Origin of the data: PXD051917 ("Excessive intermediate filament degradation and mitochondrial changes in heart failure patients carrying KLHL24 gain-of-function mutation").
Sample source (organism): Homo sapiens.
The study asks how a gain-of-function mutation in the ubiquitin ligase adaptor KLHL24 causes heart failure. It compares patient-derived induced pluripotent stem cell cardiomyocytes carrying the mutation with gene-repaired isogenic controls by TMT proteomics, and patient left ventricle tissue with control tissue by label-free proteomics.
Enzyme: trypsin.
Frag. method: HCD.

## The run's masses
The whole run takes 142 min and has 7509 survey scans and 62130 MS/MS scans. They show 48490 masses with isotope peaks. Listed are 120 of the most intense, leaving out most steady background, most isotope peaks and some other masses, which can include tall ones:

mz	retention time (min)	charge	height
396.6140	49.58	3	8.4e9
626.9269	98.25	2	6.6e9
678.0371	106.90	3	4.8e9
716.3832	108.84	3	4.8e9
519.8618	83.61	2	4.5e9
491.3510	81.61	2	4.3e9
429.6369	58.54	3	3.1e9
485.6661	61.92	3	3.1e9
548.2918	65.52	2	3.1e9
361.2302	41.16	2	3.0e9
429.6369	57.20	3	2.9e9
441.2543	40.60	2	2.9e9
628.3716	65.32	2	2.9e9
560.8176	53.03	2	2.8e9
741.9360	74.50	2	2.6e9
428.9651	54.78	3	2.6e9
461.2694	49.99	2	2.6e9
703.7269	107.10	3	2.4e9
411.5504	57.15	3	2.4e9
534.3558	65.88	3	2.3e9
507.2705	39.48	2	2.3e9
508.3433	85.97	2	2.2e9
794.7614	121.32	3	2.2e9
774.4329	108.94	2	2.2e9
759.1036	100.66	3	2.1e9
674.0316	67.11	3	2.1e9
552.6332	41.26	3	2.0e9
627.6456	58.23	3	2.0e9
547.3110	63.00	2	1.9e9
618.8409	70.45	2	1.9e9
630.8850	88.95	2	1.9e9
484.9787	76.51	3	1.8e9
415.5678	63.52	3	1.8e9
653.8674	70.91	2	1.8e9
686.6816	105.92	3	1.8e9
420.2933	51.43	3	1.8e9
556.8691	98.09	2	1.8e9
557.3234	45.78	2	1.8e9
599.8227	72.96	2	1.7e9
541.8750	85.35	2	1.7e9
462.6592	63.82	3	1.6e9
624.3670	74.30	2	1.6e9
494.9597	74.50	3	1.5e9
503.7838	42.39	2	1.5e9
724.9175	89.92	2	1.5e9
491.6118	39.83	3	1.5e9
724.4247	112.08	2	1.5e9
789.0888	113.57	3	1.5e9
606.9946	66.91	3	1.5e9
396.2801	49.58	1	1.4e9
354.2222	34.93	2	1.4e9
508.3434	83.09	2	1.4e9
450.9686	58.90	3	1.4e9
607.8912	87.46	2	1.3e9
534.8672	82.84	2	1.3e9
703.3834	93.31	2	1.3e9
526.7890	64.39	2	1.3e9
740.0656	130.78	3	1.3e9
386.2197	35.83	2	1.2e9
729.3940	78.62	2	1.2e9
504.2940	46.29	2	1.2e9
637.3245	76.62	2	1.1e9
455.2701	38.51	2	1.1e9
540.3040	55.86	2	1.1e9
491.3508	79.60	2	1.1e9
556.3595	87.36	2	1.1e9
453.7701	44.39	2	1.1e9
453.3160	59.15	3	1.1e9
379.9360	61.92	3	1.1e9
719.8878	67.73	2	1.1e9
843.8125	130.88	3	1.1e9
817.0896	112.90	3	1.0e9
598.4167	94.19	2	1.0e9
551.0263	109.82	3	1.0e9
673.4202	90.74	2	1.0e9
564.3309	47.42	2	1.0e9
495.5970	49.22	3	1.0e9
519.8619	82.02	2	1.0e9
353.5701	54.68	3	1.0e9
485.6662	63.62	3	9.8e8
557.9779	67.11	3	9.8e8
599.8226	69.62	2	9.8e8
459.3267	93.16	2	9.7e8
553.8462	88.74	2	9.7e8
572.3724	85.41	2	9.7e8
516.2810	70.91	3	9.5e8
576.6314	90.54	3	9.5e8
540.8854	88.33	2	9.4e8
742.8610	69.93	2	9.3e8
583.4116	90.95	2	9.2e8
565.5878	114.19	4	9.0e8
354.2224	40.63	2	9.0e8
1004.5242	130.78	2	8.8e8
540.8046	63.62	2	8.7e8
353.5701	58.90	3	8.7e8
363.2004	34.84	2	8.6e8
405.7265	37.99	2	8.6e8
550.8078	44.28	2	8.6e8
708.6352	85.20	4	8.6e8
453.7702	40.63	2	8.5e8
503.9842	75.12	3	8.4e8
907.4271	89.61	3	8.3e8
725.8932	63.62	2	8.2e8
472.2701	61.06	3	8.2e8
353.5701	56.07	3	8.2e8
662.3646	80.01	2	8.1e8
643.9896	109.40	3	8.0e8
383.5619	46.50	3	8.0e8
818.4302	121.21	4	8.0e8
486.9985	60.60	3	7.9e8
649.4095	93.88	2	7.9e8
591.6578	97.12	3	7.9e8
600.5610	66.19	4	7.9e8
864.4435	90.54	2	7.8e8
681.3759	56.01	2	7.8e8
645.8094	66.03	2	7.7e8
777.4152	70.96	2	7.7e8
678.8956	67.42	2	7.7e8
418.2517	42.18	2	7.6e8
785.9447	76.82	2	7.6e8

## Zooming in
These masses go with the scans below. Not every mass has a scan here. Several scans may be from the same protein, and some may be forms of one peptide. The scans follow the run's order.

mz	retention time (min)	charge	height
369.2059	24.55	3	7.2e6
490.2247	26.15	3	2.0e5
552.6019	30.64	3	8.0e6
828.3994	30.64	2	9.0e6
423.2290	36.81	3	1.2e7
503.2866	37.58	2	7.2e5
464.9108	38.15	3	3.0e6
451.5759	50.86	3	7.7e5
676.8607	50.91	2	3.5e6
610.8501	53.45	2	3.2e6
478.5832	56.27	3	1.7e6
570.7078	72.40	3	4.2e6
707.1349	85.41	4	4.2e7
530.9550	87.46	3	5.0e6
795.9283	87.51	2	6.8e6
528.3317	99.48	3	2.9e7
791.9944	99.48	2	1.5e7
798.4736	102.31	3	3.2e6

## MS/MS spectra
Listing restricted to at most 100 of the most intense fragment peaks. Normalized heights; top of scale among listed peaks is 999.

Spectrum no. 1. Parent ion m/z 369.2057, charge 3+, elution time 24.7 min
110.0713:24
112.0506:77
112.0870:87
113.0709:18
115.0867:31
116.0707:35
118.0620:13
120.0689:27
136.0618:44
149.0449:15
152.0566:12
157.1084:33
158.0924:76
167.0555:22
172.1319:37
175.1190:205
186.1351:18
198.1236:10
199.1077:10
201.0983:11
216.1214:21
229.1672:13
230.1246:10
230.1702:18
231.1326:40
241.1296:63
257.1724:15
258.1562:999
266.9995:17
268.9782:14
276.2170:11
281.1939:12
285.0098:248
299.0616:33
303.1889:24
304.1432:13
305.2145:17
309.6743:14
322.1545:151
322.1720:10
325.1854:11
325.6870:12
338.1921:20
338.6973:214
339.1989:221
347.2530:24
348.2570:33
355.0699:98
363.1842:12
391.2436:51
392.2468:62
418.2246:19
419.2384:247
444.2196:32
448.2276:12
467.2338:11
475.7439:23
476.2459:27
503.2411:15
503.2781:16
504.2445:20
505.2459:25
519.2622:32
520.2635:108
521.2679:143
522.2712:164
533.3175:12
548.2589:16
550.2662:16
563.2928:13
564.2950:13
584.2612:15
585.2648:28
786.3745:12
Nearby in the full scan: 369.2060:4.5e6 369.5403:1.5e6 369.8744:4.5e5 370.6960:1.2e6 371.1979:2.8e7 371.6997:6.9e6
Proposed sequence: unknown

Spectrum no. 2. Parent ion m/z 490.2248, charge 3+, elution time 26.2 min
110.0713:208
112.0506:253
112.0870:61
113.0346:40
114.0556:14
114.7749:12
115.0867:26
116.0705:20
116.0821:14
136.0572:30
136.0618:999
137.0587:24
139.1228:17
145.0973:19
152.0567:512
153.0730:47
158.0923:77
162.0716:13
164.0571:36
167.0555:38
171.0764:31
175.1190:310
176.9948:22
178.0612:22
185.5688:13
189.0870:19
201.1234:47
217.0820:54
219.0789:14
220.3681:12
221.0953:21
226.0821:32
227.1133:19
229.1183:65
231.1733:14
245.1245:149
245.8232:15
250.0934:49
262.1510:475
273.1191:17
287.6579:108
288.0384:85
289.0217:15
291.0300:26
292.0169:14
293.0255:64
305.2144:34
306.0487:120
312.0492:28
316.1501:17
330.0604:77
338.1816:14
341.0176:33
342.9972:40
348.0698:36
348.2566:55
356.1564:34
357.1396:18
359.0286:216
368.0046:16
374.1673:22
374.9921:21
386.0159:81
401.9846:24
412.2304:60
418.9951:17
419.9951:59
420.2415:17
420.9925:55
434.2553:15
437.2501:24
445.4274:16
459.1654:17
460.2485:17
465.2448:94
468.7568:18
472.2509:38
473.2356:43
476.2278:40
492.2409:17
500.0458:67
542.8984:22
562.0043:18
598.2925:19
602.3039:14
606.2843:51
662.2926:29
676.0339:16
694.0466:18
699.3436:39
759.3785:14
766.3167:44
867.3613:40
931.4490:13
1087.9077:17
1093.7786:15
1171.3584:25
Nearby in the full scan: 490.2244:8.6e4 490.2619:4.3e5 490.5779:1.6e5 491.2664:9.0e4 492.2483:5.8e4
Proposed sequence: (tmtpro)-C(cam)HTC(cam)NTTDR, 99%
Peak identities: 175.1190: y1 | 492.2409: y4 | 606.2843: y5 | 766.3167: y6 | 867.3613: y7 | 465.2448: b1 | 602.3039: b2 | 158.0923: y1-NH3 | 273.1191: y2-NH3 | 374.1673: y3-NH3 | 437.2501: a1 | 110.0713: imm. H | 112.0870: imm. R-NH3 | 305.2144: intact tag

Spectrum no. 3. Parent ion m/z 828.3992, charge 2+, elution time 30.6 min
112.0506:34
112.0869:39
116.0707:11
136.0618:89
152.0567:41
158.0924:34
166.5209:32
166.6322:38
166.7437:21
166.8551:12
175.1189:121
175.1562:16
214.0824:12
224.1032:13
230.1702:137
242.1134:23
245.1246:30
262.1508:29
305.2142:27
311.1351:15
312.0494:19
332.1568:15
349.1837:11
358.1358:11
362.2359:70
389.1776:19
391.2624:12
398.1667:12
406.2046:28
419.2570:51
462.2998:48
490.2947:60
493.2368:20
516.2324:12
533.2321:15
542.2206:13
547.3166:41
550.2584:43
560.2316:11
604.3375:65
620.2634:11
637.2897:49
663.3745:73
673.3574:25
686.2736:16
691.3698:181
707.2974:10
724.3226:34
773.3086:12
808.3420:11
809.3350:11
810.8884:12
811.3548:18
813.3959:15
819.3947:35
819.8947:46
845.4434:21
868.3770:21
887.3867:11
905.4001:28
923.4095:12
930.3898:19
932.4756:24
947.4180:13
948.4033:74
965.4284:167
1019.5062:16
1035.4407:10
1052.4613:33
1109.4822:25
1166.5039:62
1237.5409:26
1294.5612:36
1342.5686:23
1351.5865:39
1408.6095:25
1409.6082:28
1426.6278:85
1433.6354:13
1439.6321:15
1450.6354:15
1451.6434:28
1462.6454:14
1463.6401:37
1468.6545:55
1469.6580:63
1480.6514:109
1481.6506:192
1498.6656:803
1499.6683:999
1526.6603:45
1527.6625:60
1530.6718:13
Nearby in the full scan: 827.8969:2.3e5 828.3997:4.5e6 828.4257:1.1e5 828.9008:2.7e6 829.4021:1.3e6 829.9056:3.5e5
Proposed sequence: (tmtpro)-GGAGGSPGSSSGSGSSR, 99%
Peak identities: 175.1189: y1 | 262.1508: y2 | 349.1837: y3 | 406.2046: y4 | 493.2368: y5 | 550.2584: y6 | 637.2897: y7 | 724.3226: y8 | 811.3548: y9 | 868.3770: y10 | 965.4284: y11 | 1052.4613: y12 | 1109.4822: y13 | 1166.5039: y14 | 1237.5409: y15 | 1294.5612: y16 | 362.2359: b1 | 419.2570: b2 | 490.2947: b3 | 547.3166: b4 | 604.3375: b5 | 691.3698: b6 | 845.4434: b8 | 932.4756: b9 | 1019.5062: b10 | 158.0924: y1-NH3 | 245.1246: y2-NH3 | 332.1568: y3-NH3 | 389.1776: y4-NH3 | 533.2321: y6-NH3 | 620.2634: y7-NH3 | 707.2974: y8-NH3 | 947.4180: y11-H2O | 948.4033: y11-NH3 | 1035.4407: y12-NH3 | 673.3574: b6-H2O | 391.2624: a2 | 462.2998: a3 | 663.3745: a6 | 819.3947: p-H2O++ | 224.1032: internal GSP-H2O | 242.1134: internal GSP | 112.0869: imm. R-NH3 | 305.2142: intact tag | 819.8947: p-H2O++ isotope

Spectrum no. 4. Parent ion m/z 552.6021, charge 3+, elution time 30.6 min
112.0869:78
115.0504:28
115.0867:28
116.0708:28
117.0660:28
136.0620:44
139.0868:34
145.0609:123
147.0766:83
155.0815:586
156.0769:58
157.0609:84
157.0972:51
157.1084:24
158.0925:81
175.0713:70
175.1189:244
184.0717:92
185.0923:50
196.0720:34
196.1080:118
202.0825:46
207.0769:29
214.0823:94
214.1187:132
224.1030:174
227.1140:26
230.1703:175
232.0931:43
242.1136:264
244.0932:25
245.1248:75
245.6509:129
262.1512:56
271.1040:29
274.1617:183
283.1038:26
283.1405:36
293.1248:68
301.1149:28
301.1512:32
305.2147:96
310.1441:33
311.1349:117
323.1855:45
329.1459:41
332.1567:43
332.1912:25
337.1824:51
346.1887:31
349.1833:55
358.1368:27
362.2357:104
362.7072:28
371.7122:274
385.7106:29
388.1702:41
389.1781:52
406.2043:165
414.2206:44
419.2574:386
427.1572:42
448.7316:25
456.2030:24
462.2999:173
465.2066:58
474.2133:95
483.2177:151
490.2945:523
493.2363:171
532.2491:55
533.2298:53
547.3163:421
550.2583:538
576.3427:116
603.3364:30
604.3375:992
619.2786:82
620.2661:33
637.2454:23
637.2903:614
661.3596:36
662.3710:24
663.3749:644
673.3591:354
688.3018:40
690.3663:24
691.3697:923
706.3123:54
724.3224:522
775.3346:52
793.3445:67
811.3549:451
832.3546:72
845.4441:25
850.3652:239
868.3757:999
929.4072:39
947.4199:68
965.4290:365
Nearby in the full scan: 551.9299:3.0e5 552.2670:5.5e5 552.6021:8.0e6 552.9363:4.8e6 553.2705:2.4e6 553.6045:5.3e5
The same neutral mass as scan 3, in a different charge state and at about the same time. Shared peaks include scan 3's y4, y5, y6, y7, y8, y9, y10 and y11.
Proposed sequence: (tmtpro)-GGAGGSPGSSSGSGSSR, 99%
Peak identities: 175.1189: y1 | 262.1512: y2 | 349.1833: y3 | 406.2043: y4 | 493.2363: y5 | 550.2583: y6 | 637.2903: y7 | 724.3224: y8 | 811.3549: y9 | 868.3757: y10 | 965.4290: y11 | 483.2177: y11++ | 619.2786: y15++ | 362.2357: b1 | 419.2574: b2 | 490.2945: b3 | 547.3163: b4 | 604.3375: b5 | 691.3697: b6 | 845.4441: b8 | 157.1084: y1-H2O | 158.0925: y1-NH3 | 245.1248: y2-NH3 | 332.1567: y3-NH3 | 389.1781: y4-NH3 | 532.2491: y6-H2O | 533.2298: y6-NH3 | 620.2661: y7-NH3 | 310.1441: y7-H2O++ | 706.3123: y8-H2O | 793.3445: y9-H2O | 850.3652: y10-H2O | 947.4199: y11-H2O | 474.2133: y11-H2O++ | 673.3591: b6-H2O | 462.2999: a3 | 576.3427: a5 | 663.3749: a6 | 115.0504: internal GG | 117.0660: internal GS-CO | 145.0609: internal GS | 147.0766: internal SS-CO | 155.0815: internal PG | 157.0609: internal SS-H2O | 157.0972: internal SP-CO | 175.0713: internal SS | 184.0717: internal GGS-H2O | 185.0923: internal SP | 202.0825: internal GGS | 214.0823: internal GSS-H2O | 224.1030: internal GSP-H2O | 232.0931: internal GSS | 242.1136: internal GSP | 329.1459: internal SPGS | 112.0869: imm. R-NH3 | 305.2147: intact tag

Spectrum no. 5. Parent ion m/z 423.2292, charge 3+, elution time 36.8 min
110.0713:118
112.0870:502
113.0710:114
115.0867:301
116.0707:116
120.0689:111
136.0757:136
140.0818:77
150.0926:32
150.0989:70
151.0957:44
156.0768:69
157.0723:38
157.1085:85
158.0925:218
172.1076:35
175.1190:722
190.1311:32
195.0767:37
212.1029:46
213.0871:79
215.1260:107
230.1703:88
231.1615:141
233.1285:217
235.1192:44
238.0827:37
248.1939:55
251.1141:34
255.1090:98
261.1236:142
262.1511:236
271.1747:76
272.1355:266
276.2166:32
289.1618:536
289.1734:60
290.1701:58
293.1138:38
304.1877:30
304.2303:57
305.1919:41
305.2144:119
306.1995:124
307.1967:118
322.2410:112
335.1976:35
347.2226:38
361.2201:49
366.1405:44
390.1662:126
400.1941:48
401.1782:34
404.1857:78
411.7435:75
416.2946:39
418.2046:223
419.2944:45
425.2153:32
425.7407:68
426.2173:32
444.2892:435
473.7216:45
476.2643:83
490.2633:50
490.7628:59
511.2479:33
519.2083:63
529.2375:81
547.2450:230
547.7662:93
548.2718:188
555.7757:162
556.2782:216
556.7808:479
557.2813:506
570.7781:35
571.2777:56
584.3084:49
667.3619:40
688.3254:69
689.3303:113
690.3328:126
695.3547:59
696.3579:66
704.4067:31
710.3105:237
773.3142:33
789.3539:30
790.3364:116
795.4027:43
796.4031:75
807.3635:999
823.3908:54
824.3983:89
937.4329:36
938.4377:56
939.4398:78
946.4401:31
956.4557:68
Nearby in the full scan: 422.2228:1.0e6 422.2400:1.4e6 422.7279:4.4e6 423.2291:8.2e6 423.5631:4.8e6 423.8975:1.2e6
Proposed sequence: (tmtpro)-RPYEENR, 99%
Peak identities: 175.1190: y1 | 289.1618: y2 | 418.2046: y3 | 547.2450: y4 | 710.3105: y5 | 807.3635: y6 | 404.1857: y6++ | 231.1615: b1++ | 361.2201: b3++ | 425.7407: b4++ | 490.2633: b5++ | 157.1085: y1-H2O | 158.0925: y1-NH3 | 272.1355: y2-NH3 | 400.1941: y3-H2O | 401.1782: y3-NH3 | 529.2375: y4-H2O | 789.3539: y6-H2O | 790.3364: y6-NH3 | 271.1747: b2-NH3++ | 704.4067: b3-NH3 | 390.1662: internal PYE | 519.2083: internal PYEE | 112.0870: imm. R-NH3 | 136.0757: imm. Y | 305.2144: intact tag | 490.7628: b5++ isotope

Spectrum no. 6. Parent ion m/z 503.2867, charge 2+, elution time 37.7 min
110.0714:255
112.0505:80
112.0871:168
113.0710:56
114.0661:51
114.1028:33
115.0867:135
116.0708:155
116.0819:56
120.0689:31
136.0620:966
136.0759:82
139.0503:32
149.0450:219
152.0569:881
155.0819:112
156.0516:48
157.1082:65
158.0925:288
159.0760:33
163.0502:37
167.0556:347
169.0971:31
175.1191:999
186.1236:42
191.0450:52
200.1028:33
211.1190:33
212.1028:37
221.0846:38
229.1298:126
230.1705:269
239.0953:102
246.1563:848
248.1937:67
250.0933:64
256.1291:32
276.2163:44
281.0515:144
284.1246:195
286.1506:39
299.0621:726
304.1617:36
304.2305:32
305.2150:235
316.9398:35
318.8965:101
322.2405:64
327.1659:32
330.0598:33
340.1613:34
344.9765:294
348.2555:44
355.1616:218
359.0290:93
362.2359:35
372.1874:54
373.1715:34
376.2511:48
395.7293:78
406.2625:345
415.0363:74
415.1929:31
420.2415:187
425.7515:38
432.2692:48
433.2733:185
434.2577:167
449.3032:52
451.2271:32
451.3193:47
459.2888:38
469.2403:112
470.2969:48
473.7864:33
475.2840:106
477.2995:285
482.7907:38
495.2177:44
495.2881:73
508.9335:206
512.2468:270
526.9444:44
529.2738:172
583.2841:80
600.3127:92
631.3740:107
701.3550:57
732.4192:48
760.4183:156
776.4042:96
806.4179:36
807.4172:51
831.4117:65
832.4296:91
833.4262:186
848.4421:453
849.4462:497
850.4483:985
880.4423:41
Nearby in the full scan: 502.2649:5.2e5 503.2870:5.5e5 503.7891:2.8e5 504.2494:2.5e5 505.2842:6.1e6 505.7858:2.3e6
Proposed sequence: (tmtpro)-TAPGEAR, 95%
Peak identities: 175.1191: y1 | 246.1563: y2 | 529.2738: y5 | 600.3127: y6 | 406.2625: b1 | 477.2995: b2 | 631.3740: b4 | 760.4183: b5 | 157.1082: y1-H2O | 158.0925: y1-NH3 | 229.1298: y2-NH3 | 415.1929: y4-NH3 | 512.2468: y5-NH3 | 583.2841: y6-NH3 | 459.2888: b2-H2O | 449.3032: a2 | 732.4192: a5 | 284.1246: internal PGE | 355.1616: internal APGE | 112.0871: imm. R-NH3 | 305.2150: intact tag

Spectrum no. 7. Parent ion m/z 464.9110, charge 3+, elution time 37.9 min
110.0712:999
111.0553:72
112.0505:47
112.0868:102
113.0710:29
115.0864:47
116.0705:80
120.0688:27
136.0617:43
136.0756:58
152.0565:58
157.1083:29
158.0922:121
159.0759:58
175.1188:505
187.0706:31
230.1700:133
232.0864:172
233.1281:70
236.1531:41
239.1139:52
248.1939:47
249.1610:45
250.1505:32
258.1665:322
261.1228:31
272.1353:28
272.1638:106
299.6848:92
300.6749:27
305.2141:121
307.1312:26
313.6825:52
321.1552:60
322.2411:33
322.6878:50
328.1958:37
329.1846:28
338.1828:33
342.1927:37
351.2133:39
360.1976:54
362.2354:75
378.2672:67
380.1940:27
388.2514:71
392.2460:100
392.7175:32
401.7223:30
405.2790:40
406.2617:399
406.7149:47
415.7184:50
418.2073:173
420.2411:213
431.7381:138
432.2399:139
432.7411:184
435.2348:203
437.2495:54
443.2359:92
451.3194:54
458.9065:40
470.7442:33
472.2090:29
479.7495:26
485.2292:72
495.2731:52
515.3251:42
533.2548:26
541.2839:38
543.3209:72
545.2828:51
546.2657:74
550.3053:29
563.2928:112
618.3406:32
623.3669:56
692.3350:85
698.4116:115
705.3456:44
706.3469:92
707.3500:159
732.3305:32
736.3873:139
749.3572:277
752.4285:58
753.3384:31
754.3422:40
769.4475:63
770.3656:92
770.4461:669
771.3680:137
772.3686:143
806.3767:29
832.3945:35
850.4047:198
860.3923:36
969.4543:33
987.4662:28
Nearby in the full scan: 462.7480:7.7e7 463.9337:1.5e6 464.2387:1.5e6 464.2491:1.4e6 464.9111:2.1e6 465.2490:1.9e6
Proposed sequence: (tmtpro)-THTGEQPYR, 99%
Peak identities: 175.1188: y1 | 338.1828: y2 | 435.2348: y3 | 563.2928: y4 | 692.3350: y5 | 749.3572: y6 | 850.4047: y7 | 987.4662: y8 | 406.2617: b1 | 543.3209: b2 | 272.1638: b2++ | 322.6878: b3++ | 415.7184: b5++ | 479.7495: b6++ | 157.1083: y1-H2O | 158.0922: y1-NH3 | 321.1552: y2-NH3 | 418.2073: y3-NH3 | 545.2828: y4-H2O | 546.2657: y4-NH3 | 732.3305: y6-NH3 | 832.3945: y7-H2O | 969.4543: y8-H2O | 485.2292: y8-H2O++ | 313.6825: b3-H2O++ | 342.1927: b4-H2O++ | 406.7149: b5-H2O++ | 470.7442: b6-H2O++ | 378.2672: a1 | 515.3251: a2 | 458.9065: p-H2O+++ | 159.0759: internal TG | 187.0706: internal GE | 233.1281: internal PY-CO | 239.1139: internal HT | 261.1228: internal PY | 110.0712: imm. H | 112.0868: imm. R-NH3 | 136.0756: imm. Y | 305.2141: intact tag

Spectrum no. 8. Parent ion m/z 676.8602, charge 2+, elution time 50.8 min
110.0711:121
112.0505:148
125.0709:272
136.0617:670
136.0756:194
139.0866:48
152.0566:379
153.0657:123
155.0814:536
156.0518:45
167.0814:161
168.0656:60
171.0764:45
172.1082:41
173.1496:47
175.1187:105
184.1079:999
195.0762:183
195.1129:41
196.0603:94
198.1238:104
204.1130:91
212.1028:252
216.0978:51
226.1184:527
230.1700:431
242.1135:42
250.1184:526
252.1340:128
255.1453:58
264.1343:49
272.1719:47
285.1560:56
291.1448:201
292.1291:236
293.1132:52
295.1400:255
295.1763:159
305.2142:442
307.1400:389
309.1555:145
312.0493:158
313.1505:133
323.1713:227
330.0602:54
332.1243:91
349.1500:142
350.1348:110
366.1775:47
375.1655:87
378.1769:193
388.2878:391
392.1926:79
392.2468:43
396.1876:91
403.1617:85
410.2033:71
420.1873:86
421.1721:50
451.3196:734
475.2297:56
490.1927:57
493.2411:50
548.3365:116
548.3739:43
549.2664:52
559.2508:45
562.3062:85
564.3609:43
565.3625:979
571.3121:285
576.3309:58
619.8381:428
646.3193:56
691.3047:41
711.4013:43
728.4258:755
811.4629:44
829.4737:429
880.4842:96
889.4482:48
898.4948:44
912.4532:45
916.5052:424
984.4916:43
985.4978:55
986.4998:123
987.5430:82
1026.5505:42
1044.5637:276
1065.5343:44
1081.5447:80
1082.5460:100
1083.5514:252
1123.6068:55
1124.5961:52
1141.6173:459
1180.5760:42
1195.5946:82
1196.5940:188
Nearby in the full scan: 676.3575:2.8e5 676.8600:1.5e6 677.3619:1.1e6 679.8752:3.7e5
Proposed sequence: NPPGASTYNK(tmtpro), 99%
Peak identities: 451.3196: y1 | 565.3625: y2 | 728.4258: y3 | 829.4737: y4 | 916.5052: y5 | 987.5430: y6 | 1044.5637: y7 | 1141.6173: y8 | 571.3121: y8++ | 619.8381: y9++ | 212.1028: b2 | 309.1555: b3 | 366.1775: b4 | 548.3365: y2-NH3 | 711.4013: y3-NH3 | 811.4629: y4-H2O | 898.4948: y5-H2O | 1026.5505: y7-H2O | 1123.6068: y8-H2O | 1124.5961: y8-NH3 | 562.3062: y8-H2O++ | 195.0762: b2-NH3 | 291.1448: b3-H2O | 292.1291: b3-NH3 | 349.1500: b4-NH3 | 420.1873: b5-NH3 | 184.1079: a2 | 155.0814: internal PG | 195.1129: internal PP | 216.0978: internal GAS | 226.1184: internal PGA | 252.1340: internal PPG | 313.1505: internal PGAS | 323.1713: internal PPGA | 410.2033: internal PPGAS | 136.0756: imm. Y | 305.2142: intact tag

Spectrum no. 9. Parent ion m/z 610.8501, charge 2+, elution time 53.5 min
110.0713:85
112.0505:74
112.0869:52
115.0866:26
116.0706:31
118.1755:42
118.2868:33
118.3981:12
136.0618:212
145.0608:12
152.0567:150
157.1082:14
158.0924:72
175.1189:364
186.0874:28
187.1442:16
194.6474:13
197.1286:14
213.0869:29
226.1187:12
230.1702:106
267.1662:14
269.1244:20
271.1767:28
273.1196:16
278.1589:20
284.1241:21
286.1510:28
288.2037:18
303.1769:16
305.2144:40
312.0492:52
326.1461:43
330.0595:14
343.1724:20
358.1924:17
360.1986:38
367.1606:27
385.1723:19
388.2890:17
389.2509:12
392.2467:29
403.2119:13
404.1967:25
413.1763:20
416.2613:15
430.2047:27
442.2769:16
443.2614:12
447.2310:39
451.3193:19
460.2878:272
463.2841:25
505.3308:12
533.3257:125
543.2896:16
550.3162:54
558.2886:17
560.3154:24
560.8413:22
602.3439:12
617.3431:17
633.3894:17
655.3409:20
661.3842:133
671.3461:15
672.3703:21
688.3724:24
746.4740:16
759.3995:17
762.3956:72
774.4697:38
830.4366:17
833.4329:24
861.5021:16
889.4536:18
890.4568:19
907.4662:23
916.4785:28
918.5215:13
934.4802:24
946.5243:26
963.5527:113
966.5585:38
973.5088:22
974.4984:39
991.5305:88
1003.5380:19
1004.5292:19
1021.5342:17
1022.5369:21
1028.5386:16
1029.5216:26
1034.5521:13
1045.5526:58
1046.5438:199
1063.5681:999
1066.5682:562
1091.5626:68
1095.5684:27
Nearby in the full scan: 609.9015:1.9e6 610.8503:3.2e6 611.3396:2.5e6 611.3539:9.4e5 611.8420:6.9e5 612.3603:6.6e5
Proposed sequence: unidentified

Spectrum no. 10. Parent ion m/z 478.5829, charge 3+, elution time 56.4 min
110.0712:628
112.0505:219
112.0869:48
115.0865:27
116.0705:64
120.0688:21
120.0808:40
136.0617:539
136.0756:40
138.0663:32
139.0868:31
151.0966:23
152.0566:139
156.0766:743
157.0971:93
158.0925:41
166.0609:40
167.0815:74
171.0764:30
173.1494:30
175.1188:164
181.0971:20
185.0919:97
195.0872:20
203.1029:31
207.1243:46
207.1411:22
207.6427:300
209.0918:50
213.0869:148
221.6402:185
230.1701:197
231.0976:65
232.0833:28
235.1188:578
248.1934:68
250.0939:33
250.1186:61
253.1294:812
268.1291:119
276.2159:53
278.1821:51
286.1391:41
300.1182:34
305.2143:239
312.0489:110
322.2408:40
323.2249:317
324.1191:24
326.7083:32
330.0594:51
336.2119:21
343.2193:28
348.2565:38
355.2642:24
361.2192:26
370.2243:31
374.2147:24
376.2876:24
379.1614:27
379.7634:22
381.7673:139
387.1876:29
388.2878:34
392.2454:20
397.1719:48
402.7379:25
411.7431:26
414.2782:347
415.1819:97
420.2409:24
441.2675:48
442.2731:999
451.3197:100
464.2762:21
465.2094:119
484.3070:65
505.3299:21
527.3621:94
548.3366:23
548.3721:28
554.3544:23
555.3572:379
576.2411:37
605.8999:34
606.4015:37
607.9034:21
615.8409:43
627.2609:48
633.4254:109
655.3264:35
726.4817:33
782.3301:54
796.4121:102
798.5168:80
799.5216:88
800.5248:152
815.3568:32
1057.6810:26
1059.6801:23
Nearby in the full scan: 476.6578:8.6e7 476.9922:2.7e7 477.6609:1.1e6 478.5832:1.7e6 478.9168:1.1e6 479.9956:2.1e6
Proposed sequence: (tmtpro)-HLPSTEPDPH, 99%
Peak identities: 156.0766: y1 | 253.1294: y2 | 465.2094: y4 | 782.3301: y7 | 442.2731: b1 | 221.6402: b1++ | 555.3572: b2 | 278.1821: b2++ | 326.7083: b3++ | 370.2243: b4++ | 138.0663: y1-H2O | 235.1188: y2-H2O | 576.2411: y5-H2O | 361.2192: b4-H2O++ | 411.7431: b5-H2O++ | 414.2782: a1 | 527.3621: a2 | 157.0971: internal PS-CO | 167.0815: internal PS-H2O | 185.0919: internal PS | 203.1029: internal TE-CO | 213.0869: internal PD | 231.0976: internal TE | 268.1291: internal PST-H2O | 286.1391: internal PST | 415.1819: internal PSTE | 627.2609: internal PSTEPD | 110.0712: imm. H | 305.2143: intact tag

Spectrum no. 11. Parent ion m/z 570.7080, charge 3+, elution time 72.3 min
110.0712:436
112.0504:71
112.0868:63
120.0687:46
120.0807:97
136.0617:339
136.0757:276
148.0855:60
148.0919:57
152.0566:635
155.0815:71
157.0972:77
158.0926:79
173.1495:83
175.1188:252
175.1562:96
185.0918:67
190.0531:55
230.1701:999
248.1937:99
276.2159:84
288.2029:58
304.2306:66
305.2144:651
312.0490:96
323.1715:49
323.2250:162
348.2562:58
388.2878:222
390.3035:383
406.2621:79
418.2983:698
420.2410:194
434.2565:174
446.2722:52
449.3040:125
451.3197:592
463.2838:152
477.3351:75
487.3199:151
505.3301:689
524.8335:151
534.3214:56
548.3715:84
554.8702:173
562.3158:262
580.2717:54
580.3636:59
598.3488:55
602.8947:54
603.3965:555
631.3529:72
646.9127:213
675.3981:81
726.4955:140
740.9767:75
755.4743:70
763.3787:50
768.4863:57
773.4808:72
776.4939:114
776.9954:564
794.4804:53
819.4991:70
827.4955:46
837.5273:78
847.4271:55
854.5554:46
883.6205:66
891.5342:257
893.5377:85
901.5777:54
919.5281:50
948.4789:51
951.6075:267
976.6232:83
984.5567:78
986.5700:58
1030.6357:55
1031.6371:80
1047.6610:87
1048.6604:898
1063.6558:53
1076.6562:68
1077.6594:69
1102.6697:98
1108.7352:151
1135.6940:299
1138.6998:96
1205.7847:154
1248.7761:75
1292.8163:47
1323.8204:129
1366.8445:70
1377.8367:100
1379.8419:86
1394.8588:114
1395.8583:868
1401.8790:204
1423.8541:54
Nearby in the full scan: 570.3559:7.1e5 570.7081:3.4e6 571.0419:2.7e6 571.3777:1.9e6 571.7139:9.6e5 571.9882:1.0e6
Proposed sequence: (tmtpro)-LSPPQK(tmtpro)K(tmtpro), 99%
Peak identities: 451.3197: y1 | 883.6205: y2 | 1108.7352: y4 | 554.8702: y4++ | 1205.7847: y5 | 603.3965: y5++ | 1292.8163: y6 | 646.9127: y6++ | 418.2983: b1 | 505.3301: b2 | 827.4955: b5 | 487.3199: b2-H2O | 390.3035: a1 | 477.3351: a2 | 323.1715: internal PPQ | 755.4743: internal PPQK(tmtpro) | 305.2144: intact tag
Likely co-fragmented peptide: (tmtpro)-EQLSTSENALTGR, charge 3, m/z 570.64; its peaks: 175.1188: y1 | 446.2722: y4 | 562.3158: b2 | 631.3529: y6 | 675.3981: b3 | 847.4271: y8 | 948.4789: y9

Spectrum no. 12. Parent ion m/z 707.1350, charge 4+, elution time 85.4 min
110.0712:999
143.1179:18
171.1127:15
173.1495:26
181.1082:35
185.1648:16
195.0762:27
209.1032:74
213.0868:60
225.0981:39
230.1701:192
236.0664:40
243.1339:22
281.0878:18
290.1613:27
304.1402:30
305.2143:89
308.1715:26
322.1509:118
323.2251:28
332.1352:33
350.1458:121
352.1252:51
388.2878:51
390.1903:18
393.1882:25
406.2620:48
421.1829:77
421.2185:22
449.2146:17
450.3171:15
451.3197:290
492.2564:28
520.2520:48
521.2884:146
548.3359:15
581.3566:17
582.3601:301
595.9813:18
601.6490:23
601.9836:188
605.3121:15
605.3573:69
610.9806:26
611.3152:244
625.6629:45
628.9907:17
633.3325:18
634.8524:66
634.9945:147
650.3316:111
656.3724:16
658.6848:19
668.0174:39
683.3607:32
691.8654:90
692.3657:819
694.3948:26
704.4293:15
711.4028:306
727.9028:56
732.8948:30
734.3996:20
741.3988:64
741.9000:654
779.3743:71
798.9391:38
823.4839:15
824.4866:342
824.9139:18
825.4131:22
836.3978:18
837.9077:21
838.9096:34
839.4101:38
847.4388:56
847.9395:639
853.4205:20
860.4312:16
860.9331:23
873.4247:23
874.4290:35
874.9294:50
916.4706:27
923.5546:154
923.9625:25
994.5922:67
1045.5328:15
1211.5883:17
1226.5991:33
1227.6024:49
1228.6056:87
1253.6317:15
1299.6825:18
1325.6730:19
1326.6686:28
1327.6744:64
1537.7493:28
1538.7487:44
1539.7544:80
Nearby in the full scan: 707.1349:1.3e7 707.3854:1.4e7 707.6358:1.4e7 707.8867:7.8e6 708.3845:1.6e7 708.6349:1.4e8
Proposed sequence: (tmtpro)-TDEEGK(tmtpro)DVPDHAVLEMK(tmtpro), 99%
Peak identities: 451.3197: y1 | 582.3601: y2 | 711.4028: y3 | 824.4866: y4 | 923.5546: y5 | 994.5922: y6 | 406.2620: b1 | 521.2884: b2 | 650.3316: b3 | 779.3743: b4 | 836.3978: b5 | 634.8524: b6++ | 692.3657: b7++ | 741.9000: b8++ | 847.9395: b10++ | 916.4706: b11++ | 611.3152: b11+++ | 634.9945: b12+++ | 668.0174: b13+++ | 683.3607: b7-H2O++ | 732.8948: b8-H2O++ | 143.1179: internal AV-CO | 171.1127: internal AV | 181.1082: internal HA-CO | 209.1032: internal HA | 213.0868: internal PD | 243.1339: internal LE | 308.1715: internal HAV | 350.1458: internal PDH | 421.1829: internal PDHA | 449.2146: internal VPDH | 520.2520: internal PDHAV | 548.3359: internal K(tmtpro)D | 605.3573: internal GK(tmtpro)D | 633.3325: internal PDHAVL | 704.4293: internal GK(tmtpro)DV | 734.3996: internal EGK(tmtpro)D | 110.0712: imm. H | 305.2143: intact tag

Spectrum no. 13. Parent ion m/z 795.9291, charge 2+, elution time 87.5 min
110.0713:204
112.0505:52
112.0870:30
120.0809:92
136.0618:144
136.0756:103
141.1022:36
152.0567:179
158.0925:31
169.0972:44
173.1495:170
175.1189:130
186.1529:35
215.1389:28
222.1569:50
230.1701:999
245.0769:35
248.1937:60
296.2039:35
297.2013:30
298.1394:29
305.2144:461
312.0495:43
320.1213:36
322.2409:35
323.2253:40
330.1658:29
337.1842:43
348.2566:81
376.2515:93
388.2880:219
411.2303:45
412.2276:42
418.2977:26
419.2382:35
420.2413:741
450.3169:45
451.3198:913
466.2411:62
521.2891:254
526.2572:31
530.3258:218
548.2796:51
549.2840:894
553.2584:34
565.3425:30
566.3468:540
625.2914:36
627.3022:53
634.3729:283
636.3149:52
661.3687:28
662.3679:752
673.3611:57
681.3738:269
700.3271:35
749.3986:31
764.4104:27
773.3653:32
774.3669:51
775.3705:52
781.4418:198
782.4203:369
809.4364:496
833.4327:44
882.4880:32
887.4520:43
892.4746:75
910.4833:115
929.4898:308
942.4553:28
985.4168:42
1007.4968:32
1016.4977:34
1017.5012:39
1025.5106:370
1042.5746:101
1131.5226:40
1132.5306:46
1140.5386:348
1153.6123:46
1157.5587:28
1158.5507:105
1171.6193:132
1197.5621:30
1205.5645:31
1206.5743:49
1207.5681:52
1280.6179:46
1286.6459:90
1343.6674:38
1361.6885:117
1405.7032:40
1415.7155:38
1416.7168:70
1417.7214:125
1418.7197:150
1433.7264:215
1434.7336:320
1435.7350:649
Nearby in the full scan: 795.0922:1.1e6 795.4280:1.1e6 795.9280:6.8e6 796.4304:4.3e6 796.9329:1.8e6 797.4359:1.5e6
Proposed sequence: (tmtpro)-DELFTDDK(tmtpro), 99%
Peak identities: 451.3198: y1 | 566.3468: y2 | 681.3738: y3 | 782.4203: y4 | 929.4898: y5 | 1042.5746: y6 | 1171.6193: y7 | 420.2413: b1 | 549.2840: b2 | 662.3679: b3 | 809.4364: b4 | 910.4833: b5 | 1025.5106: b6 | 1140.5386: b7 | 764.4104: y4-H2O | 1153.6123: y7-H2O | 892.4746: b5-H2O | 1007.4968: b6-H2O | 521.2891: a2 | 634.3729: a3 | 781.4418: a4 | 882.4880: a5 | 120.0809: imm. F | 305.2144: intact tag

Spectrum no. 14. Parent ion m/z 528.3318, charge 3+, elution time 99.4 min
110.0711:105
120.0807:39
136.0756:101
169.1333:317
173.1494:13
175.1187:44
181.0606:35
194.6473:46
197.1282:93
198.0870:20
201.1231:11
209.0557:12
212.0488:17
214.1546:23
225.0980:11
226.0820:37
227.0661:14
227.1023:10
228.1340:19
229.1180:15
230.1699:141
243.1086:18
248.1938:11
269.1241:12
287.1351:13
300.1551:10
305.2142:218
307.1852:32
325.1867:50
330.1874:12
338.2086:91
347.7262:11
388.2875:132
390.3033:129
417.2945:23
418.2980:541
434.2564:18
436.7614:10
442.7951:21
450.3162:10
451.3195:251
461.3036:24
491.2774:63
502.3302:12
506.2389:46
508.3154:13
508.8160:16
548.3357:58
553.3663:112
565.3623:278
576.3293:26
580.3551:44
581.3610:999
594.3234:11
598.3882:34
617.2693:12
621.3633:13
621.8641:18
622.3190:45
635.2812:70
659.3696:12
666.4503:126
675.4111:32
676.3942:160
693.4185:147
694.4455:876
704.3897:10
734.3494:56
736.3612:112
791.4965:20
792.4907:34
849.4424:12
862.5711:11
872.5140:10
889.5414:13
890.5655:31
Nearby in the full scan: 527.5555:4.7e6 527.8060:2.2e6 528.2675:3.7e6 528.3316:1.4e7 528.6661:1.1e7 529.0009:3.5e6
Proposed sequence: (tmtpro)-LYLPVQNK(tmtpro), 99%
Peak identities: 451.3195: y1 | 565.3623: y2 | 693.4185: y3 | 792.4907: y4 | 889.5414: y5 | 418.2980: b1 | 581.3610: b2 | 694.4455: b3 | 791.4965: b4 | 890.5655: b5 | 548.3357: y2-NH3 | 675.4111: y3-H2O | 676.3942: y3-NH3 | 872.5140: y5-NH3 | 436.7614: y5-NH3++ | 390.3033: a1 | 553.3663: a2 | 666.4503: a3 | 862.5711: a5 | 169.1333: internal PV-CO | 197.1282: internal PV | 228.1340: internal VQ | 243.1086: internal QN | 325.1867: internal PVQ | 136.0756: imm. Y | 305.2142: intact tag
Likely co-fragmented peptide: (tmtpro)-EGMNIVEAMER, charge 3, m/z 528.27; its peaks: 175.1187: y1 | 491.2774: b2 | 506.2389: y4 | 622.3190: b3 | 635.2812: y5 | 734.3494: y6 | 736.3612: b4 | 849.4424: b5

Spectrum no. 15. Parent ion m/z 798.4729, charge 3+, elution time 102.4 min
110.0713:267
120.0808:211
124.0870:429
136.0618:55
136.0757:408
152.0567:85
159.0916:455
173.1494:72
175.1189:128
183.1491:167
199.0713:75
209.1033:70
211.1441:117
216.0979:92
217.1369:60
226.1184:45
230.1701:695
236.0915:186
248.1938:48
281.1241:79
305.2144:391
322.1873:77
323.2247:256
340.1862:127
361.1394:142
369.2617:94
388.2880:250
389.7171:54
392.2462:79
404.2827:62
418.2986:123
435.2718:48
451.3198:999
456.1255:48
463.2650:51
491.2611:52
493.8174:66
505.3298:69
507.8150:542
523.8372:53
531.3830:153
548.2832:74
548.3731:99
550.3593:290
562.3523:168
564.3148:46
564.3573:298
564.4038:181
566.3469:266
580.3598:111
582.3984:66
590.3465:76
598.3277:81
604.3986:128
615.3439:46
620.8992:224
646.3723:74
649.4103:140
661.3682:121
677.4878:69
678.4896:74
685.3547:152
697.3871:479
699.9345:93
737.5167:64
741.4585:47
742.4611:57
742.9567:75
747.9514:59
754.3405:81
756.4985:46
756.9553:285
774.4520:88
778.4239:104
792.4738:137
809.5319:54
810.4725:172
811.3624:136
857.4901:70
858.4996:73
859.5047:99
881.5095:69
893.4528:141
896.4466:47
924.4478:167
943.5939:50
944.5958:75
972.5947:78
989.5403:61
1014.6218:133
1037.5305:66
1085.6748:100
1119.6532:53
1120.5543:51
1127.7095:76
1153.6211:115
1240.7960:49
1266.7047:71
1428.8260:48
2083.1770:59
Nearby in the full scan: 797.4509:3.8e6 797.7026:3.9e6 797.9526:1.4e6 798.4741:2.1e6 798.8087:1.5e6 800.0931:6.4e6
Proposed sequence: (tmtpro)-K(tmtpro)YNILGTNAIMDK(tmtpro), 99%
Peak identities: 451.3198: y1 | 566.3469: y2 | 697.3871: y3 | 810.4725: y4 | 881.5095: y5 | 1153.6211: y8 | 1266.7047: y9 | 737.5167: b1 | 369.2617: b1++ | 1014.6218: b3 | 507.8150: b3++ | 1127.7095: b4 | 564.3573: b4++ | 1240.7960: b5 | 620.8992: b5++ | 649.4103: b6++ | 699.9345: b7++ | 756.9553: b8++ | 792.4738: b9++ | 747.9514: b8-H2O++ | 136.0757: imm. Y | 305.2144: intact tag

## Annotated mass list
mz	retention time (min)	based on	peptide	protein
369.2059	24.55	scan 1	no label	-
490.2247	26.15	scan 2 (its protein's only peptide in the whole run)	(tmtpro)-C(cam)HTC(cam)NTTDR	FBXO11 (rests on one peptide)
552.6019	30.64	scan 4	(tmtpro)-GGAGGSPGSSSGSGSSR	PPP1R14C
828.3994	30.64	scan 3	(tmtpro)-GGAGGSPGSSSGSGSSR	PPP1R14C
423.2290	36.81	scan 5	(tmtpro)-RPYEENR	HNRNPUL1
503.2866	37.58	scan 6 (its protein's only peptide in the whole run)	(tmtpro)-TAPGEAR	CBX2 (rests on one peptide)
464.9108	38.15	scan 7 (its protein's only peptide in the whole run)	(tmtpro)-THTGEQPYR	PRDM16 (or a close relative) (rests on one peptide)
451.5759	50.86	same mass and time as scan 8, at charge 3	NPPGASTYNK(tmtpro)	HNRNPUL1
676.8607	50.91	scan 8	NPPGASTYNK(tmtpro)	HNRNPUL1
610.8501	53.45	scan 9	no label	-
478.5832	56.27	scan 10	(tmtpro)-HLPSTEPDPH	HNRNPUL1
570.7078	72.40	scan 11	(tmtpro)-LSPPQK(tmtpro)K(tmtpro)	PPP1R14C (or a close relative)
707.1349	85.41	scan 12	(tmtpro)-TDEEGK(tmtpro)DVPDHAVLEMK(tmtpro)	HNRNPUL1
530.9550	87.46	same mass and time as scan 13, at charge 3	(tmtpro)-DELFTDDK(tmtpro)	CPT2
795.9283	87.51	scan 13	(tmtpro)-DELFTDDK(tmtpro)	CPT2
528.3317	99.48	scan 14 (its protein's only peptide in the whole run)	(tmtpro)-LYLPVQNK(tmtpro)	CFAP20 (rests on one peptide)
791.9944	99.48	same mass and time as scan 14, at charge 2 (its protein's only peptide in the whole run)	(tmtpro)-LYLPVQNK(tmtpro)	CFAP20 (rests on one peptide)
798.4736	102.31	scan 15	(tmtpro)-K(tmtpro)YNILGTNAIMDK(tmtpro)	HNRNPUL1

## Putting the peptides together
- Scans 3, 4 and 11: 2 peptides of Protein phosphatase 1 regulatory subunit 14C (PPP1R14C, Q8TAE6). These scans cover residues 28-44 and 157-163 of its 165 residues. 1 of the peptides could also come from a close relative.
- Scans 5, 8, 10, 12 and 15: 5 peptides of Heterogeneous nuclear ribonucleoprotein U-like protein 1 (HNRNPUL1, Q9BUJ2). These scans cover residues 173-179, 271-280, 449-461, 546-562 and 722-731 of its 856 residues.